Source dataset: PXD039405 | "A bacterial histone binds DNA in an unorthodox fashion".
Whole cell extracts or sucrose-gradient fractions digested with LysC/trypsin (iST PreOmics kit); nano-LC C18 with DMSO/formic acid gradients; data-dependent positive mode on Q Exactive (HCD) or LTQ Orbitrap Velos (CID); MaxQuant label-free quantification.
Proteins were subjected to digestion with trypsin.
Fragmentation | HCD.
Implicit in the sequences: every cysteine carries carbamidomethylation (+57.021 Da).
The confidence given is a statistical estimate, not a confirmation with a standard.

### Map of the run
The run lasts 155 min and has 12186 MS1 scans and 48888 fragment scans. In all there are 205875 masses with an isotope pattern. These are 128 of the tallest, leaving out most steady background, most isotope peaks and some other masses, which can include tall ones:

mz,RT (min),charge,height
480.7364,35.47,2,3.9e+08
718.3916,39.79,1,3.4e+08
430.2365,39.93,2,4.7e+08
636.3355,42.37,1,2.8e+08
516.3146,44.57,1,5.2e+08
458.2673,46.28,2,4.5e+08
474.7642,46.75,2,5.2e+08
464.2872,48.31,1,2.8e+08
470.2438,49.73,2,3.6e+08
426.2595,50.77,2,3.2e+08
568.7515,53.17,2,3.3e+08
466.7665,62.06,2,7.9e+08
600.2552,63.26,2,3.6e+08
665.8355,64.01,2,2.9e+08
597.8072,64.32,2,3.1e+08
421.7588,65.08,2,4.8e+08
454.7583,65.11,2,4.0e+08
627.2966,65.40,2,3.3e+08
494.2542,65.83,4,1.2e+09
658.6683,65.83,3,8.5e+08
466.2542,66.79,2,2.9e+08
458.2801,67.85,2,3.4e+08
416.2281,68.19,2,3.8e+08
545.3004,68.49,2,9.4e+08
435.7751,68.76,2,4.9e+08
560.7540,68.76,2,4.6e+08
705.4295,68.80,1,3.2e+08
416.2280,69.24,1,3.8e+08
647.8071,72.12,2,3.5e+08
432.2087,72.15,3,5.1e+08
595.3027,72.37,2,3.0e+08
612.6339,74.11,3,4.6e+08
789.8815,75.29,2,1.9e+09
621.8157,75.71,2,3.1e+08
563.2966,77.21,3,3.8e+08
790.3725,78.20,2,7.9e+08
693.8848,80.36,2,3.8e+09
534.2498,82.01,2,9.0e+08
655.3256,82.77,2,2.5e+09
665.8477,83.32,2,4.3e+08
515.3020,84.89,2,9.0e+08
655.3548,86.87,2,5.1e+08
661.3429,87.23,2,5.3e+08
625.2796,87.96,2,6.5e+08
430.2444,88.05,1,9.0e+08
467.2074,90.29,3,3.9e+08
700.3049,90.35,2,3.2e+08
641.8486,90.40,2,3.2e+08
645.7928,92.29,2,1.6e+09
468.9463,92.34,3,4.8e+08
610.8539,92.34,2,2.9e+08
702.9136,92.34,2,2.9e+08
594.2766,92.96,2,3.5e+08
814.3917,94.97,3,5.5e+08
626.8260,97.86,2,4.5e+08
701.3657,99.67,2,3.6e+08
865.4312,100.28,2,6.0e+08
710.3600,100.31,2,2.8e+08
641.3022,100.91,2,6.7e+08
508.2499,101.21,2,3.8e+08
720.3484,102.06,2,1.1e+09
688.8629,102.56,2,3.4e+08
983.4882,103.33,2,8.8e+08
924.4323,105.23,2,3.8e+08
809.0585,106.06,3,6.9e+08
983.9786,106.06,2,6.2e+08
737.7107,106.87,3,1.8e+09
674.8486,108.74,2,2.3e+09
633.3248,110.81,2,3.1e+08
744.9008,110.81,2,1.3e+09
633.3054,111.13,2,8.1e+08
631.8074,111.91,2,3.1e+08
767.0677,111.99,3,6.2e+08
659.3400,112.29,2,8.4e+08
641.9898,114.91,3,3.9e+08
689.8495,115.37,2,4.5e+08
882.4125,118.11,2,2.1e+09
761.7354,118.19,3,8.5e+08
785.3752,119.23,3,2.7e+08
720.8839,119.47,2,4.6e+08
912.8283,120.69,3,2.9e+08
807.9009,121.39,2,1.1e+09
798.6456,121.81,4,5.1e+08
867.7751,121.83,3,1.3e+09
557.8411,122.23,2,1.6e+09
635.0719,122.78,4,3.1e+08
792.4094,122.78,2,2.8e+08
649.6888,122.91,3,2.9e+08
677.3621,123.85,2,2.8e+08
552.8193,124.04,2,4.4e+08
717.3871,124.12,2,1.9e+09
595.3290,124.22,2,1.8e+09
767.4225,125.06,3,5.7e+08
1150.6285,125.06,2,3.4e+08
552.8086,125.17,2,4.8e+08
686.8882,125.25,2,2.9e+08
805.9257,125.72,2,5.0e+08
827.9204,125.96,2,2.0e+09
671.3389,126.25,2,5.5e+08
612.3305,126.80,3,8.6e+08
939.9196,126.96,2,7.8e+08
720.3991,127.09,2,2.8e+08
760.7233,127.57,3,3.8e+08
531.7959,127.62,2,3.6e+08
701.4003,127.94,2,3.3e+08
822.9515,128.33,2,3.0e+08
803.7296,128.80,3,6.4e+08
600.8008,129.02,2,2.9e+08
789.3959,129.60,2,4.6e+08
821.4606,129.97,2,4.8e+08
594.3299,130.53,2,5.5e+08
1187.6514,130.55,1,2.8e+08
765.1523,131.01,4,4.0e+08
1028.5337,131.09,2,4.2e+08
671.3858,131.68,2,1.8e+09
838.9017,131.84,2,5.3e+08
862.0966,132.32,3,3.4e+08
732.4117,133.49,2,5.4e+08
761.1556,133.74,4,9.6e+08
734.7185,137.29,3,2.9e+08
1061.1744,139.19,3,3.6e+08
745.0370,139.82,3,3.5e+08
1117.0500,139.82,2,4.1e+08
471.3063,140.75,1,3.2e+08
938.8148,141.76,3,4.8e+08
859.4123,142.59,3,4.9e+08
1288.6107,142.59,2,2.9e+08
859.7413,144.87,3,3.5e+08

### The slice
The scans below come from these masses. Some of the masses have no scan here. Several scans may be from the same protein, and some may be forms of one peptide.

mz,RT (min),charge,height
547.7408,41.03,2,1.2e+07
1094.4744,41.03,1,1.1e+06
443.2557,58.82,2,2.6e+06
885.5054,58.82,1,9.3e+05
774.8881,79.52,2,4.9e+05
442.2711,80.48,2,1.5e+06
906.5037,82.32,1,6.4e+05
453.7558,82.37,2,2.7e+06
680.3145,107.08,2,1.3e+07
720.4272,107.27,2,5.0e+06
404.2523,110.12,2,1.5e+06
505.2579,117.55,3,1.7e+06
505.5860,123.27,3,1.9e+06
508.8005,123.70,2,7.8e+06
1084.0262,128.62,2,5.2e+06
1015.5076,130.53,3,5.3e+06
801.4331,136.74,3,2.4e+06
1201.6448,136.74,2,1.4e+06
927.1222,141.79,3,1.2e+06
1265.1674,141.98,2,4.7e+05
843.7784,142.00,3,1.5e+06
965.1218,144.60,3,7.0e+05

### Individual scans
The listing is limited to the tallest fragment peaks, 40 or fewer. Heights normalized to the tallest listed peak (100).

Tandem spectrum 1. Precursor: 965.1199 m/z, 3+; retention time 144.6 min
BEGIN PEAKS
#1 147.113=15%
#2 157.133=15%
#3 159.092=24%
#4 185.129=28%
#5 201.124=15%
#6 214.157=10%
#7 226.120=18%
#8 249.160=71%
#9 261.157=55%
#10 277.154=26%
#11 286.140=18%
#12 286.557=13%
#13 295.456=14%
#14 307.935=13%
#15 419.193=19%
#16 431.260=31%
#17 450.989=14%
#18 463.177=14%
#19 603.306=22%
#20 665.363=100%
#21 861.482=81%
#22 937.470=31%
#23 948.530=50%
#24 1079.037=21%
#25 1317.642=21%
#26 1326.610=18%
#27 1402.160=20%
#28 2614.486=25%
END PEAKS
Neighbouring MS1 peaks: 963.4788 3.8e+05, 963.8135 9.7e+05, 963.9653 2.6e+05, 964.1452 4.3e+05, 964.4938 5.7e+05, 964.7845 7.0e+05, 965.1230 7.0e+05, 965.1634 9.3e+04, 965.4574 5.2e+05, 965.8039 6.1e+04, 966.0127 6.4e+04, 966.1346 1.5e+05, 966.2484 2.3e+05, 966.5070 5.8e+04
Ion assignments:
- y(1) +K, 147.113
- y(2) +N, 261.157
- y(4) +GI, 431.260
- y(6) +SF, 665.363
- y(8) +PV, 861.482
- b(2) +YI, 277.154
- a(2), 249.160
- int(DIG), 286.140
- int(DFGV), 419.193
Ranked matches: {"YIMDFGVDIGDLINDM[+15.9949]DSPVSFGINK picked at isotope +2": "45%", "YIM[+15.9949]DFGVDIGDLINDMDSPVSFGINK picked at isotope +2": "30%", "YIM[+15.9949]DFGVDIGDLIN[+0.9840]DMDSPVSFGINK picked at isotope +1": "15%"}
From: Uncharacterized protein (Bd3355, Q6MI24)

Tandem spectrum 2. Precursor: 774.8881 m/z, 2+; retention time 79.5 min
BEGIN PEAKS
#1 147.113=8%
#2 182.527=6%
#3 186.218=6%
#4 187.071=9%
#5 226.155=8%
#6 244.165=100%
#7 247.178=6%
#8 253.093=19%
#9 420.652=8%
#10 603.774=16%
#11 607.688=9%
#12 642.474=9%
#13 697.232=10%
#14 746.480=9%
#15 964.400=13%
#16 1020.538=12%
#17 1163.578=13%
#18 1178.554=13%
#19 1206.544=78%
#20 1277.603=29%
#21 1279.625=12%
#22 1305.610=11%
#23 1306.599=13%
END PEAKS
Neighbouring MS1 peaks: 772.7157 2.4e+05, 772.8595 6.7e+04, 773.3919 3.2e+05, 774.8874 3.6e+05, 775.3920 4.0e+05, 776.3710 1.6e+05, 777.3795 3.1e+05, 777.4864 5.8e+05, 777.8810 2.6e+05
Ion assignments:
- y(1) +K, 147.113
- y(2) +P, 244.165
- y(11), 1163.578
- b(9), 964.400
- b(11) +IE, 1206.544
- b(11) 2+, 603.774
- b(12) +V, 1305.610
- y(2)-H2O, 226.155
Ranked matches: {"FTHAVGDDVIEVPK, carrying a sodium ion in place of a proton (+21.982 Da) at an undetermined site": "40%"}
From: NADH-quinone oxidoreductase subunit C/D (nuoC, Q6MIR5), if the peptide is right

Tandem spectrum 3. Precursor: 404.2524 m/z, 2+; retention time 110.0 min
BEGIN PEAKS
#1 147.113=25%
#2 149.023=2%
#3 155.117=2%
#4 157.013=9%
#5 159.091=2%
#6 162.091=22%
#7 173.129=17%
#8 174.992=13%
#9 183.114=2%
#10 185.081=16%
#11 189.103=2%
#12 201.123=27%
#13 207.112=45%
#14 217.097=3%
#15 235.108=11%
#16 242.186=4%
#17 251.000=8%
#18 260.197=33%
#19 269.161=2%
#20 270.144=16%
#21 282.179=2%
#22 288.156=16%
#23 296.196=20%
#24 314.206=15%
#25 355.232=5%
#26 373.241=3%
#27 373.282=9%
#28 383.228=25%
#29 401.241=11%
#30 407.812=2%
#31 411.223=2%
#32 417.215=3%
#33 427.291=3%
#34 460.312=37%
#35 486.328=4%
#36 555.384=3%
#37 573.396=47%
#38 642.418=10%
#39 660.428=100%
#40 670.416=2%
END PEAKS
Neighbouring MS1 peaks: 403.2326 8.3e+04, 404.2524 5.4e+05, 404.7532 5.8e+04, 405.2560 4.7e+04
Ion assignments:
- y(1) +K, 147.113
- y(2) +L, 260.197
- y(3) +L, 373.282
- y(4) +S, 460.312
- y(5) +L, 573.396
- y(6) +S, 660.428
- b(2) +FS, 235.108
- y(2)-H2O, 242.186
- y(5)-H2O, 555.384
- y(6)-H2O, 642.418
- b(2)-H2O, 217.097
- b(4)-H2O, 417.215
- a(2), 207.112
- int(SL-CO), 173.129
- int(SL-H2O), 183.114
- int(SL), 201.123
- int(SLS-H2O), 270.144
- int(SLS), 288.156
- int(LSL-H2O), 296.196
- int(LSL), 314.206
- int(SLSL), 401.241
- int(LSLL), 427.291
Ranked matches: {"FSLSLLK": "99%"}
From: Uncharacterized protein (Bd3355, Q6MI24)

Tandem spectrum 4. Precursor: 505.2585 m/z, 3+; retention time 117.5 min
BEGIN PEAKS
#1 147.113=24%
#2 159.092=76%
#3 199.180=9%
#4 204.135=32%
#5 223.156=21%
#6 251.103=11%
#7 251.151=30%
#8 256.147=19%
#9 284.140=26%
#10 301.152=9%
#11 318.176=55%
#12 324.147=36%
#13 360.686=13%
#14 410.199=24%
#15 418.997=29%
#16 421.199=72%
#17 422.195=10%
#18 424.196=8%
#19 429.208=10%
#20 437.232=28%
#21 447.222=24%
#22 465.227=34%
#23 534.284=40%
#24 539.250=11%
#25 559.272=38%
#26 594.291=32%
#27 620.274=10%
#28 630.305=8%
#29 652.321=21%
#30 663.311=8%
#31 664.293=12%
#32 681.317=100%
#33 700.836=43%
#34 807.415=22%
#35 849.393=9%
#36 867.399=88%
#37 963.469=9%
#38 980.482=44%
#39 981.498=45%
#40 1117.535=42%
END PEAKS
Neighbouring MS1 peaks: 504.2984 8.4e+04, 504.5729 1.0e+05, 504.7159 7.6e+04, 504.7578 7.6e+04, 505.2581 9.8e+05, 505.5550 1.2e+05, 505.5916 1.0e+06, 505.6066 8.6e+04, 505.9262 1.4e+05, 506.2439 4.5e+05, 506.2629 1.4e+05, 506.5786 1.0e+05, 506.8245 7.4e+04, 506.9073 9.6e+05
Ion assignments:
- y(1) +K, 147.113
- y(2) +G, 204.135
- y(3) +N, 318.176
- y(4) +E, 447.222
- y(5) +F, 594.291
- y(6) +S, 681.317
- y(7) +W, 867.399
- y(8) +L, 980.482
- y(9) +H, 1117.535
- y(9) 2+, 559.272
- y(10) 2+ +W, 652.321
- y(11) 2+ +P, 700.836
- b(4), 534.284
- y(3)-NH3, 301.152
- y(4)-H2O, 429.208
- y(6)-H2O, 663.311
- y(6)-NH3, 664.293
- y(7)-H2O, 849.393
- y(8)-NH3, 963.469
- int(HL-CO), 223.156
- int(HL), 251.151
- int(PW-CO), 256.147
- int(PW), 284.140
- int(WH), 324.147
- int(PWH), 421.199
- int(WHL), 437.232
- imm. W, 159.092
Ranked matches: {"IPWHLWSFENGK": "99%"}
From: Uncharacterized protein (Bd3355, Q6MI24)

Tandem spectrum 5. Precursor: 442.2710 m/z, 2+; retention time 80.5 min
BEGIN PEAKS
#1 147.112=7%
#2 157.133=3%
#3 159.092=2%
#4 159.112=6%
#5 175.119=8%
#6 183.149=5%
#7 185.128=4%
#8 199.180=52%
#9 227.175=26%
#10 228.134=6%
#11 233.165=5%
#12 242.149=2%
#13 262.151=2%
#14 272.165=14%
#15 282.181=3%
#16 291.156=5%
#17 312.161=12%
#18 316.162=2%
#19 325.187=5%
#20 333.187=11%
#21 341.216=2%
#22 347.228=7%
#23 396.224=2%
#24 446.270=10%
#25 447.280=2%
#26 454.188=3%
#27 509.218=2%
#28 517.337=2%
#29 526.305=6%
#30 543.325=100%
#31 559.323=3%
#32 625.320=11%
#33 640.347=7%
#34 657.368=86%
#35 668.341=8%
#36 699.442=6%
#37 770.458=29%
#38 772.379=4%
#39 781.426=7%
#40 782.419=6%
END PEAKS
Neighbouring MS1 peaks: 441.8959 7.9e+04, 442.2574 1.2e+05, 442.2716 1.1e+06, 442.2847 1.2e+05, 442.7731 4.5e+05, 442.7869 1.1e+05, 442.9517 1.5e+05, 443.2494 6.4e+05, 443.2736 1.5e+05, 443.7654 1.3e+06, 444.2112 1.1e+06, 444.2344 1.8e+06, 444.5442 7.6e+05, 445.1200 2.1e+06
Ion assignments:
- y(1) +R, 175.119
- y(2) +S, 262.151
- y(3) +A, 333.187
- y(4) +L, 446.270
- y(5) +P, 543.325
- y(5) 2+, 272.165
- y(6) +N, 657.368
- y(7) +L, 770.458
- b(2) +IL, 227.175
- b(3) +N, 341.216
- y(3)-NH3, 316.162
- y(5)-NH3, 526.305
- y(6)-NH3, 640.347
- a(2), 199.180
- int(LA-CO), 157.133
- int(LA), 185.128
- int(LN), 228.134
- int(PLA), 282.181
- int(LNP), 325.187
- int(NPLA), 396.224
Ranked matches: {"ILNPLASR": "99%"}
From: Uncharacterized protein (Bd3355, Q6MI24)

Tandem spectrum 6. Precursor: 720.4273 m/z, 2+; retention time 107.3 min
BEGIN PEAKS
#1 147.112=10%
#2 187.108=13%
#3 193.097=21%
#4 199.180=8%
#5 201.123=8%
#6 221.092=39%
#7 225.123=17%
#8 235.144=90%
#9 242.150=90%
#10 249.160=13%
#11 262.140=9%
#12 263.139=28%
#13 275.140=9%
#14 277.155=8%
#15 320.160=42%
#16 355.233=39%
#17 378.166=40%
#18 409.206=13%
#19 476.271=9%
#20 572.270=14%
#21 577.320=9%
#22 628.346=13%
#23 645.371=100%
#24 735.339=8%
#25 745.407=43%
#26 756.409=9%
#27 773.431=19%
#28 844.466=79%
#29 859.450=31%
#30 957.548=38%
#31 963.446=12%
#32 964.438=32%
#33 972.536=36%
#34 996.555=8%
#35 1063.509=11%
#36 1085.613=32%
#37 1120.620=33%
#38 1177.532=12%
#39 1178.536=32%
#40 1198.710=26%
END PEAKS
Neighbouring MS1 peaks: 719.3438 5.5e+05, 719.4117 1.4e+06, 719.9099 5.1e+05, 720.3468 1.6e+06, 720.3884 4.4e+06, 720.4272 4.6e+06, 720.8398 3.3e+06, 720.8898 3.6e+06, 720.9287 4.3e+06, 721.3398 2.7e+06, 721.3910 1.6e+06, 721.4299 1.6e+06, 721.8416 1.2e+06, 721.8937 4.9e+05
Ion assignments:
- y(1) +K, 147.112
- y(4) +TVE, 476.271
- y(5) +T, 577.320
- y(7) +PA, 745.407
- y(8) +N, 859.450
- y(9) +I, 972.536
- y(10) +I, 1085.613
- y(11) +I, 1198.710
- b(2) +LQ, 242.150
- b(3) +I, 355.233
- b(2)-NH3, 225.123
Ranked matches: {"LQIIINPATTVEK": "99%"}
From: Uncharacterized protein (Bd3355, Q6MI24)
Apparently also in the isolation window: GYVYIAQPPLYR, 2+, precursor 720.39. Ions: b(2) 221.092, b(3) 320.160, y(5) 645.371, y(6) 773.431, y(7) 844.466, y(8) 957.548, y(9) 1120.620

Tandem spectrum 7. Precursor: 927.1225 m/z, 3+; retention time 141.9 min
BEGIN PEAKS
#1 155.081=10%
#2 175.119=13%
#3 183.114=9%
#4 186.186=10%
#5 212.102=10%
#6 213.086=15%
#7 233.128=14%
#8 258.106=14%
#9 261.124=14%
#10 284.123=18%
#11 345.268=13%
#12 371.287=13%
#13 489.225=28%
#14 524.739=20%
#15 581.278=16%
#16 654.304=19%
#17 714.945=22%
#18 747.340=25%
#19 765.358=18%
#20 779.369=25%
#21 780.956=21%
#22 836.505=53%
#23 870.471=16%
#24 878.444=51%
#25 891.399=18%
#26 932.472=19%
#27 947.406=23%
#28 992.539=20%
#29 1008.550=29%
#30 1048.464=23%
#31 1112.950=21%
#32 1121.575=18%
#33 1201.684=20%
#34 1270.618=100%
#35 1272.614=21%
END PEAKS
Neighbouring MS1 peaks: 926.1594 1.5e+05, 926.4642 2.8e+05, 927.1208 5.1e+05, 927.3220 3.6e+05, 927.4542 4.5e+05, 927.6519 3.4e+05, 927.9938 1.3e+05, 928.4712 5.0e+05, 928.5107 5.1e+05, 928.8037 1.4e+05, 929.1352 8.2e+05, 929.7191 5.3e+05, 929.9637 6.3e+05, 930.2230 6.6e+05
Ion assignments:
- y(11), 1270.618
- b(2) +QE, 258.106
- b(6), 765.358
- b(9) +PDA, 1048.464
- b(6)-H2O, 747.340
- int(PDA), 284.123
Ranked matches: {"QEVFFNPDALAYLPYMTNEAFVAK picked at isotope +1": "60%"}
From: Uncharacterized protein (Bd3355, Q6MI24), if the peptide is right

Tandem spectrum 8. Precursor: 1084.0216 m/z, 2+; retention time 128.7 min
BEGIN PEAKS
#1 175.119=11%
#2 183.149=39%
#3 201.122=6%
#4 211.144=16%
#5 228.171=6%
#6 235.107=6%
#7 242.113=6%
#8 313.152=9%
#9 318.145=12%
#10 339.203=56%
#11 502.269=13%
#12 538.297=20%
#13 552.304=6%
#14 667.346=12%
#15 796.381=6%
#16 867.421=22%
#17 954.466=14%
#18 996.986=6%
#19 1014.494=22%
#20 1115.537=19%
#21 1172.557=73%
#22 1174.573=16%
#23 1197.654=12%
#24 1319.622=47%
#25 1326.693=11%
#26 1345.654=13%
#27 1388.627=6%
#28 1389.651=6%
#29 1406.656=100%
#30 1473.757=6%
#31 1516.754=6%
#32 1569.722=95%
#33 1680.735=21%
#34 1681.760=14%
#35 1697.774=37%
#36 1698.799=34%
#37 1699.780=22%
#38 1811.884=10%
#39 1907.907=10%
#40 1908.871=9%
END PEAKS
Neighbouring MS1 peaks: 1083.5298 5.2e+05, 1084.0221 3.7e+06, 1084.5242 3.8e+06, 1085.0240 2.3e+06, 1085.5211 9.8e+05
Ion assignments:
- y(1) +R, 175.119
- y(4) +SLY, 538.297
- y(5) +E, 667.346
- y(6) +E, 796.381
- y(7) +A, 867.421
- y(8) +F, 1014.494
- y(9) +T, 1115.537
- y(10) +G, 1172.557
- y(11) +F, 1319.622
- y(12) +S, 1406.656
- y(13) +Y, 1569.722
- y(14) +Q, 1697.774
- y(16) +PI, 1907.907
- y(16) 2+, 954.466
- y(14)-NH3, 1680.735
- b(3)-H2O, 242.113
- int(PI-CO), 183.149
- int(SL), 201.122
- int(PI), 211.144
- int(SF), 235.107
- int(PIQ), 339.203
- int(PIQY), 502.269
Ranked matches: {"GTTPIQYSFGTFAEESLYR": "99%"}
From: Uncharacterized protein (Bd3355, Q6MI24)

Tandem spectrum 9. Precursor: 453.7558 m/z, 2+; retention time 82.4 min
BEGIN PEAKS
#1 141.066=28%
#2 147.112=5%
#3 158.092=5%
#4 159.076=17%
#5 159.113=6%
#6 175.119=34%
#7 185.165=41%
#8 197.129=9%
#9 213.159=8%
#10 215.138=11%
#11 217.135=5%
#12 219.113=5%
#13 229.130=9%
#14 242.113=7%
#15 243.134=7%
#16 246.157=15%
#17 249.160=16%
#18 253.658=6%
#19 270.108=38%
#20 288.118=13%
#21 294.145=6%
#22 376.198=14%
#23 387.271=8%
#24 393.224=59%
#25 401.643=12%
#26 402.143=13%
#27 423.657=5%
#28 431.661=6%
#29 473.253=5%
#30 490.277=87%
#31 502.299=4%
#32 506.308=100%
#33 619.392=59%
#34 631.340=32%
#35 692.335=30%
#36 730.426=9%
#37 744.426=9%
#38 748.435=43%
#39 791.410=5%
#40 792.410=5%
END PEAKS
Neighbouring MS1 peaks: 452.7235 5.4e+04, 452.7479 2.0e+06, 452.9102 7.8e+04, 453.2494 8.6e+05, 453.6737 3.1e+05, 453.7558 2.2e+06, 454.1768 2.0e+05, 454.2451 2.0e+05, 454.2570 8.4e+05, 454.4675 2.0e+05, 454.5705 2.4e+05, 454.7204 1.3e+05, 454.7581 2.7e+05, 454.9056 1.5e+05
Ion assignments:
- y(1) +R, 175.119
- y(2) +A, 246.157
- y(3) +F, 393.224
- y(4) +I, 506.308
- y(4) 2+, 253.658
- y(5) +I, 619.392
- y(6) +E, 748.435
- b(2) +GT, 159.076
- b(3) +E, 288.118
- y(1)-NH3, 158.092
- y(2)-NH3, 229.130
- y(3)-NH3, 376.198
- y(6)-H2O, 730.426
- b(2)-H2O, 141.066
- b(3)-H2O, 270.108
- int(EI-CO), 215.138
- int(FA), 219.113
- int(EI), 243.134
Ranked matches: {"GTEIIFAR": "99%"}
From: Uncharacterized protein (Bd3355, Q6MI24)

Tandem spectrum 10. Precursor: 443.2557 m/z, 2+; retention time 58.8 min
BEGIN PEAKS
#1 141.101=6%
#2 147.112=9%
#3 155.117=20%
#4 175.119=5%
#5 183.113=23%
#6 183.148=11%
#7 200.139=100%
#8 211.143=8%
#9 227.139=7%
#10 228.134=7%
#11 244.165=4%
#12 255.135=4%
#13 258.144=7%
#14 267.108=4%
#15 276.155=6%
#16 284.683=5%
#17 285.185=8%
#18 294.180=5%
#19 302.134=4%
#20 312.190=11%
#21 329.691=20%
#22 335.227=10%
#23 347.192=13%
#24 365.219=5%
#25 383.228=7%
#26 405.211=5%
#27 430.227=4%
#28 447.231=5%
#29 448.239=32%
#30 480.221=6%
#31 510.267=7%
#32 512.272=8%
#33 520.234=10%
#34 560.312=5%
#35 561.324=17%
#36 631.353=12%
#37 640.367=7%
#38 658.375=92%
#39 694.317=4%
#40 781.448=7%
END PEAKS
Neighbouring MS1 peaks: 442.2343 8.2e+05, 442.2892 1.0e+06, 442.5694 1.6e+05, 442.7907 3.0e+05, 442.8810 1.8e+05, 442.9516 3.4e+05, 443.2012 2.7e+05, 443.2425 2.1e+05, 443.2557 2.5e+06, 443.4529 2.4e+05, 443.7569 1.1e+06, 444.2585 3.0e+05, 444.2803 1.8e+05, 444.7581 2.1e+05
Ion assignments:
- y(1) +K, 147.112
- y(2) +E, 276.155
- y(3) +A, 347.192
- y(4) +T, 448.239
- y(5) +L, 561.324
- y(6) +P, 658.375
- y(6) 2+, 329.691
- b(2) +NL, 228.134
- y(2)-H2O, 258.144
- y(4)-H2O, 430.227
- y(6)-H2O, 640.367
- a(2), 200.139
- int(LP-CO), 183.148
- int(LP), 211.143
- int(PLT-H2O), 294.180
- int(TAE), 302.134
- int(PLT), 312.190
- int(PLTA), 383.228
- int(PLTAE), 512.272
Ranked matches: {"NLPLTAEK": "99%"}
From: Uncharacterized protein (Bd3355, Q6MI24)

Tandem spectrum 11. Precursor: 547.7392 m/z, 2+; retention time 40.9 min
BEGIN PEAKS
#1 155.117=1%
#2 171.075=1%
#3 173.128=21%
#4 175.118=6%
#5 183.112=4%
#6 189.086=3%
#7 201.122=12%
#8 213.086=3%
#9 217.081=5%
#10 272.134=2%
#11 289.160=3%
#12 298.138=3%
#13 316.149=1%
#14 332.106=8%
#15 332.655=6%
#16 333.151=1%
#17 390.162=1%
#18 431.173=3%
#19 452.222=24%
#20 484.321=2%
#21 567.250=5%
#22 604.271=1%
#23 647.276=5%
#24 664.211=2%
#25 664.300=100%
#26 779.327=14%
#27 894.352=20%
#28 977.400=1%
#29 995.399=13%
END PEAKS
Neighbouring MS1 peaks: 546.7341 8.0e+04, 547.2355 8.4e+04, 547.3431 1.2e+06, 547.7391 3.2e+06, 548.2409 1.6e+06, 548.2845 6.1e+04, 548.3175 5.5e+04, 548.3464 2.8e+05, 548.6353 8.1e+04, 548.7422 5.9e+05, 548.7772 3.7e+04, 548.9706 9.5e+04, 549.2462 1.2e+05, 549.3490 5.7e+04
Ion assignments:
- y(1) +R, 175.118
- y(2) +N, 289.160
- y(3) +Y, 452.222
- y(4) +D, 567.250
- y(5) +P, 664.300
- y(5) 2+, 332.655
- y(6) +D, 779.327
- y(6) 2+, 390.162
- y(7) +D, 894.352
- y(8) +T, 995.399
- b(2) +VT, 201.122
- b(3) +D, 316.149
- b(4) +D, 431.173
- y(2)-NH3, 272.134
- y(5)-NH3, 647.276
- b(2)-H2O, 183.112
- b(3)-H2O, 298.138
- a(2), 173.128
- int(TD-CO), 189.086
- int(DP), 213.086
- int(TD), 217.081
- int(TDD), 332.106
Ranked matches: {"VTDDPDYNR": "99%"}
From: Lipoprotein (Bd2427, Q6MKG6)

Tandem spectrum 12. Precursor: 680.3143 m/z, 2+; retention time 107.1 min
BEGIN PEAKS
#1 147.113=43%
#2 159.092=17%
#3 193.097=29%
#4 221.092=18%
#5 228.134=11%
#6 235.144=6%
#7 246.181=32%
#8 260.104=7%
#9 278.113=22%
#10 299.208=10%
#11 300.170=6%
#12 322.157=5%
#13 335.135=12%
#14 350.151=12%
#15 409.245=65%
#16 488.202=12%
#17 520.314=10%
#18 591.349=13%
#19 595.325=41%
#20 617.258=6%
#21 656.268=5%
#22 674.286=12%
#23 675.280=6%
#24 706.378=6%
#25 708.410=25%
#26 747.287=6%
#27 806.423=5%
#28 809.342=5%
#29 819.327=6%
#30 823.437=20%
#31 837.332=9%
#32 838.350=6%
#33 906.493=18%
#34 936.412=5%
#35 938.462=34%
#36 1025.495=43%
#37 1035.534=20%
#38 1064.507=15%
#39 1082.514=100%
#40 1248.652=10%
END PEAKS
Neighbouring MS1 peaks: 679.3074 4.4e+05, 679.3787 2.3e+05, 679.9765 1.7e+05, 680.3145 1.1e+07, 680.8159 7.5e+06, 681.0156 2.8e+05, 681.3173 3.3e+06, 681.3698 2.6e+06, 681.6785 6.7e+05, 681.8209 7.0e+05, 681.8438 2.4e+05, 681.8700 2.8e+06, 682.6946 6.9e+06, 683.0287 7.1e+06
Ion assignments:
- y(1) +K, 147.113
- y(2) +V, 246.181
- y(3) +Y, 409.245
- y(4) +W, 595.325
- y(5) +L, 708.410
- y(6) +D, 823.437
- y(7) +D, 938.462
- y(8) +S, 1025.495
- y(9) +G, 1082.514
- b(3) +GGY, 278.113
- b(4) +G, 335.135
- y(9)-H2O, 1064.507
- b(3)-H2O, 260.104
- int(GY-CO), 193.097
- int(GY), 221.092
- int(LW), 300.170
- int(WY-CO), 322.157
- int(WY), 350.151
- imm. W, 159.092
Ranked matches: {"GGYGSDDLWYVK": "99%"}
From: Lipoprotein (Bd2427, Q6MKG6)

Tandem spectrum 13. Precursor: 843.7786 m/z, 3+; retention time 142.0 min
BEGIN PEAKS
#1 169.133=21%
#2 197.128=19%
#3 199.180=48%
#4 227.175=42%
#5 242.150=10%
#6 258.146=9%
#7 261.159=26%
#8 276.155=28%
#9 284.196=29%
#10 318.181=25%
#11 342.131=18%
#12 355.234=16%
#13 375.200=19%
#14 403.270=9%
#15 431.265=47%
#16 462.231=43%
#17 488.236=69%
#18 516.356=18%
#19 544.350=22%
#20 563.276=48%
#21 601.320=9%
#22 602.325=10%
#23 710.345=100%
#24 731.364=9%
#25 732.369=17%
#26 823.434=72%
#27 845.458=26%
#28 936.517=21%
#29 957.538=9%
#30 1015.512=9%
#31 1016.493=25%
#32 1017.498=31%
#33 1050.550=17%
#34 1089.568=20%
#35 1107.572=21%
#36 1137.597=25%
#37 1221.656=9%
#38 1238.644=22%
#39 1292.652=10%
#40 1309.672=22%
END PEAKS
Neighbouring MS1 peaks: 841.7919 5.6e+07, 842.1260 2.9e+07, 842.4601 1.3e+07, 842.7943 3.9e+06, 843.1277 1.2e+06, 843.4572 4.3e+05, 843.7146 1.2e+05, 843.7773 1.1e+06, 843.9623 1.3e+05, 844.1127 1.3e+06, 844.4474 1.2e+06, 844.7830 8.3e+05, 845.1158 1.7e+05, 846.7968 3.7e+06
Ion assignments:
- y(2) +NK, 261.159
- y(3) +N, 375.200
- y(4) +S, 462.231
- y(5) +T, 563.276
- y(6) +F, 710.345
- y(7) +L, 823.434
- y(8) +L, 936.517
- y(9) +N, 1050.550
- y(10) +S, 1137.597
- y(11) +T, 1238.644
- y(12) +A, 1309.672
- b(2) +IL, 227.175
- b(4) +FG, 431.265
- b(5) +L, 544.350
- b(10), 1107.572
- y(12)-NH3, 1292.652
- b(10)-H2O, 1089.568
- a(2), 199.180
- a(4), 403.270
- a(5), 516.356
- int(LFG), 318.181
Ranked matches: {"ILFGLFGEETLATSNLLFTSNNK": "99%"}
From: Uncharacterized protein (Bd3355, Q6MI24)

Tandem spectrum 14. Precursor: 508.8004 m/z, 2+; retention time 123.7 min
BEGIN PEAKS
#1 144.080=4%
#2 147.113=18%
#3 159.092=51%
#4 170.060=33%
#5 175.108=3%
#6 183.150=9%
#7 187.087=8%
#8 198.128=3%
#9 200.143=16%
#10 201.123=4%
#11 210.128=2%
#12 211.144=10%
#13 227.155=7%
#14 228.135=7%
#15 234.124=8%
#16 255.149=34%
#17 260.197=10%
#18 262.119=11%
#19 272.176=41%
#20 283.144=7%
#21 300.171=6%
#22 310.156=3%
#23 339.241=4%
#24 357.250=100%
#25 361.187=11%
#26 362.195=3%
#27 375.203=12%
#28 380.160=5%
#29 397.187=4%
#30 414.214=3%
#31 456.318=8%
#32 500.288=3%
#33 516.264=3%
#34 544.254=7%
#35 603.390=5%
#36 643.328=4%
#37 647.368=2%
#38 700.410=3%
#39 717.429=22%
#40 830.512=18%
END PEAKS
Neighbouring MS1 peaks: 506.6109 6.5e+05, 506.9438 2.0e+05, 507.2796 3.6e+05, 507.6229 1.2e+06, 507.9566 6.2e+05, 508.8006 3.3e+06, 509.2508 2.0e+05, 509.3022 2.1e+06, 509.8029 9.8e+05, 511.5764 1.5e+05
Ion assignments:
- y(1) +K, 147.113
- y(2) +L, 260.197
- y(3) +P, 357.250
- y(4) +V, 456.318
- y(5) +F, 603.390
- y(6) +N, 717.429
- y(7) +L, 830.512
- b(2) +WL, 300.171
- b(3) +N, 414.214
- y(3)-H2O, 339.241
- y(6)-NH3, 700.410
- b(3)-NH3, 397.187
- b(4)-NH3, 544.254
- b(5)-NH3, 643.328
- a(2), 272.176
- prec-NH3 2+, 500.288
- int(PL-CO), 183.150
- int(PL), 211.144
- int(LN), 228.135
- int(NF-CO), 234.124
- int(NF), 262.119
- int(NFV), 361.187
- int(LNF), 375.203
- imm. W, 159.092
Ranked matches: {"WLNFVPLK": "99%"}
From: Uncharacterized protein (Bd3355, Q6MI24)

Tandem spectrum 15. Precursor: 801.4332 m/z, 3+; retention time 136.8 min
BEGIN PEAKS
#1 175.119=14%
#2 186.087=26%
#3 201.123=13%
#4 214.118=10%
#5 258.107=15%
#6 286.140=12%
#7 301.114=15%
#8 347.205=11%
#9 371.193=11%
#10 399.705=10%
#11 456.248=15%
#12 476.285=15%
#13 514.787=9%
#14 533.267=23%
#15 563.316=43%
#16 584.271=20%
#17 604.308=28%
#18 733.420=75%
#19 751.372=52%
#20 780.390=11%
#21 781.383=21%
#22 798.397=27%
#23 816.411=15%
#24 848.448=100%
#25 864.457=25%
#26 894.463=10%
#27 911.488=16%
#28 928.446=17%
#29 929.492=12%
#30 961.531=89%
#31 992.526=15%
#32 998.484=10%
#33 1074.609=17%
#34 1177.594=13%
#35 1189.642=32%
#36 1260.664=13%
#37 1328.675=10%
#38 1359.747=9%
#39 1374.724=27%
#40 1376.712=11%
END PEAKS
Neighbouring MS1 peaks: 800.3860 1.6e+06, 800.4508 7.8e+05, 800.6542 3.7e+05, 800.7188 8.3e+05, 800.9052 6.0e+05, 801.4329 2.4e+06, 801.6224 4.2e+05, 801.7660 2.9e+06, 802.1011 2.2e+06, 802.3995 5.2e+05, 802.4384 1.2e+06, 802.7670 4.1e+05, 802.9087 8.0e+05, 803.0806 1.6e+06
Ion assignments:
- y(1) +R, 175.119
- y(4) +TSL, 476.285
- y(5) +S, 563.316
- y(7) +GI, 733.420
- y(8) +D, 848.448
- y(9) +I, 961.531
- y(10) +I, 1074.609
- y(11) +D, 1189.642
- y(12) +A, 1260.664
- y(13) +N, 1374.724
- b(2) +QE, 258.107
- b(3) +I, 371.193
- b(8), 816.411
- b(9) +L, 929.492
- b(13), 1328.675
- b(6)-H2O, 584.271
- b(8)-H2O, 798.397
- b(9)-H2O, 911.488
- int(NA), 186.087
- int(IS), 201.123
- int(VN), 214.118
- int(IDG), 286.140
- int(NAD), 301.114
Ranked matches: {"QEISGSLTLVNADIIDGISTSLR": "99%"}
From: Uncharacterized protein (Bd3355, Q6MI24)

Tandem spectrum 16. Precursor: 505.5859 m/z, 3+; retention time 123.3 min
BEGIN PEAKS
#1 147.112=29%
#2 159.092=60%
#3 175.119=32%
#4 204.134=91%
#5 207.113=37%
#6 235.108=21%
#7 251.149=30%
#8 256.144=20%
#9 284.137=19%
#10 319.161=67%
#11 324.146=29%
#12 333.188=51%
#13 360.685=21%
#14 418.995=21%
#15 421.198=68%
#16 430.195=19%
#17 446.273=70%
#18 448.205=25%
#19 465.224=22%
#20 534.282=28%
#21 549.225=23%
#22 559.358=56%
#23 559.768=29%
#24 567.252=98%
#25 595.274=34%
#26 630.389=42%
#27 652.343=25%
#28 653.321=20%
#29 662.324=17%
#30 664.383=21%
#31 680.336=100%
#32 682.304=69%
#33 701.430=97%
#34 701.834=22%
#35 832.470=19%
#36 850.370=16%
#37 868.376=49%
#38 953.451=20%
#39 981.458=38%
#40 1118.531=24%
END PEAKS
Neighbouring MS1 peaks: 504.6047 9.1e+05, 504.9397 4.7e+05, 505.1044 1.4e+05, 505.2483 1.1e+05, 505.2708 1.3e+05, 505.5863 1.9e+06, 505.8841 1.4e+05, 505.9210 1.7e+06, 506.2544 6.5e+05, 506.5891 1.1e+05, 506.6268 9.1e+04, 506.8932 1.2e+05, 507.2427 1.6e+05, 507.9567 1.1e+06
Relative to scan 4, this peptide measures about 0.98 Da heavier. The peaks in common include that scan's b(4), y(1) and y(2). Moved by the same mass: that scan's y(3) to 319.161, y(4) to 448.205, y(5) to 595.274, y(6) to 682.304, y(7) to 868.376.
Ion assignments:
- y(1) +K, 147.112
- y(2) +G, 204.134
- y(3) +N[+0.9840], 319.161
- y(4) +E, 448.205
- y(5) +F, 595.274
- y(6) +S, 682.304
- y(7) +W, 868.376
- y(8) +L, 981.458
- y(9) +H, 1118.531
- y(9) 2+, 559.768
- b(4), 534.282
- y(4)-H2O, 430.195
- y(7)-H2O, 850.370
- int(PWH), 421.198
- imm. W, 159.092
Ranked matches: {"IPWHLWSFEN[+0.9840]GK": "99%"}
From: Uncharacterized protein (Bd3355, Q6MI24)

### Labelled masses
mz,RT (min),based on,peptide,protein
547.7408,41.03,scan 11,VTDDPDYNR,Lipoprotein (Q6MKG6)
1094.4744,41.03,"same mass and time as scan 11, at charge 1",VTDDPDYNR,Lipoprotein (Q6MKG6)
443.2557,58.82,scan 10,NLPLTAEK,Uncharacterized protein (Q6MI24)
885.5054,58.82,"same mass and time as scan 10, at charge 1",NLPLTAEK,Uncharacterized protein (Q6MI24)
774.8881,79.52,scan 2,FTHAVGDDVIEVPK with a sodium ion in place of a proton (+21.982 Da); the site is not settled (only a guess),"nuoC, if the peptide is right"
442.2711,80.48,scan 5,ILNPLASR,Uncharacterized protein (Q6MI24)
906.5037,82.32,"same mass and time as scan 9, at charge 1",GTEIIFAR,Uncharacterized protein (Q6MI24)
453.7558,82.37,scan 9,GTEIIFAR,Uncharacterized protein (Q6MI24)
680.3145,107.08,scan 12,GGYGSDDLWYVK,Lipoprotein (Q6MKG6)
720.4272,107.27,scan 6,LQIIINPATTVEK,Uncharacterized protein (Q6MI24)
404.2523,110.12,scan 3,FSLSLLK,Uncharacterized protein (Q6MI24)
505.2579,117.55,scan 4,IPWHLWSFENGK,Uncharacterized protein (Q6MI24)
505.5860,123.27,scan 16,IPWHLWSFEN[+0.9840]GK,Uncharacterized protein (Q6MI24)
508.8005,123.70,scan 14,WLNFVPLK,Uncharacterized protein (Q6MI24)
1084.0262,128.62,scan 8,GTTPIQYSFGTFAEESLYR,Uncharacterized protein (Q6MI24)
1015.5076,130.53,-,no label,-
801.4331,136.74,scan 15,QEISGSLTLVNADIIDGISTSLR,Uncharacterized protein (Q6MI24)
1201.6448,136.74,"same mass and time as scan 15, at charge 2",QEISGSLTLVNADIIDGISTSLR,Uncharacterized protein (Q6MI24)
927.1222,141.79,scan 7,QEVFFNPDALAYLPYMTNEAFVAK picked at isotope +1 (uncertain),"Uncharacterized protein (Q6MI24), if the peptide is right"
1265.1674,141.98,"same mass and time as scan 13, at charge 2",ILFGLFGEETLATSNLLFTSNNK,Uncharacterized protein (Q6MI24)
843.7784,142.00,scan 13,ILFGLFGEETLATSNLLFTSNNK,Uncharacterized protein (Q6MI24)
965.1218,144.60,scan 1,YIMDFGVDIGDLINDM[+15.9949]DSPVSFGINK picked at isotope +2 (modification uncertain),Uncharacterized protein (Q6MI24)

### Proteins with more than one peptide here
- Scans 1, 3, 4, 5, 6, 8, 9, 10, 13, 14, 15 and 16: 11 peptides of Uncharacterized protein (Bd3355, Q6MI24). These scans cover residues 47-69, 89-122, 140-147, 243-250, 293-300, 350-356, 393-415, 459-470, 546-558 and 603-621 of its 657 residues. Scan 7 may belong here too.
- Scans 11 and 12: 2 peptides of Lipoprotein (Bd2427, Q6MKG6). These scans cover residues 68-88 of its 301 residues.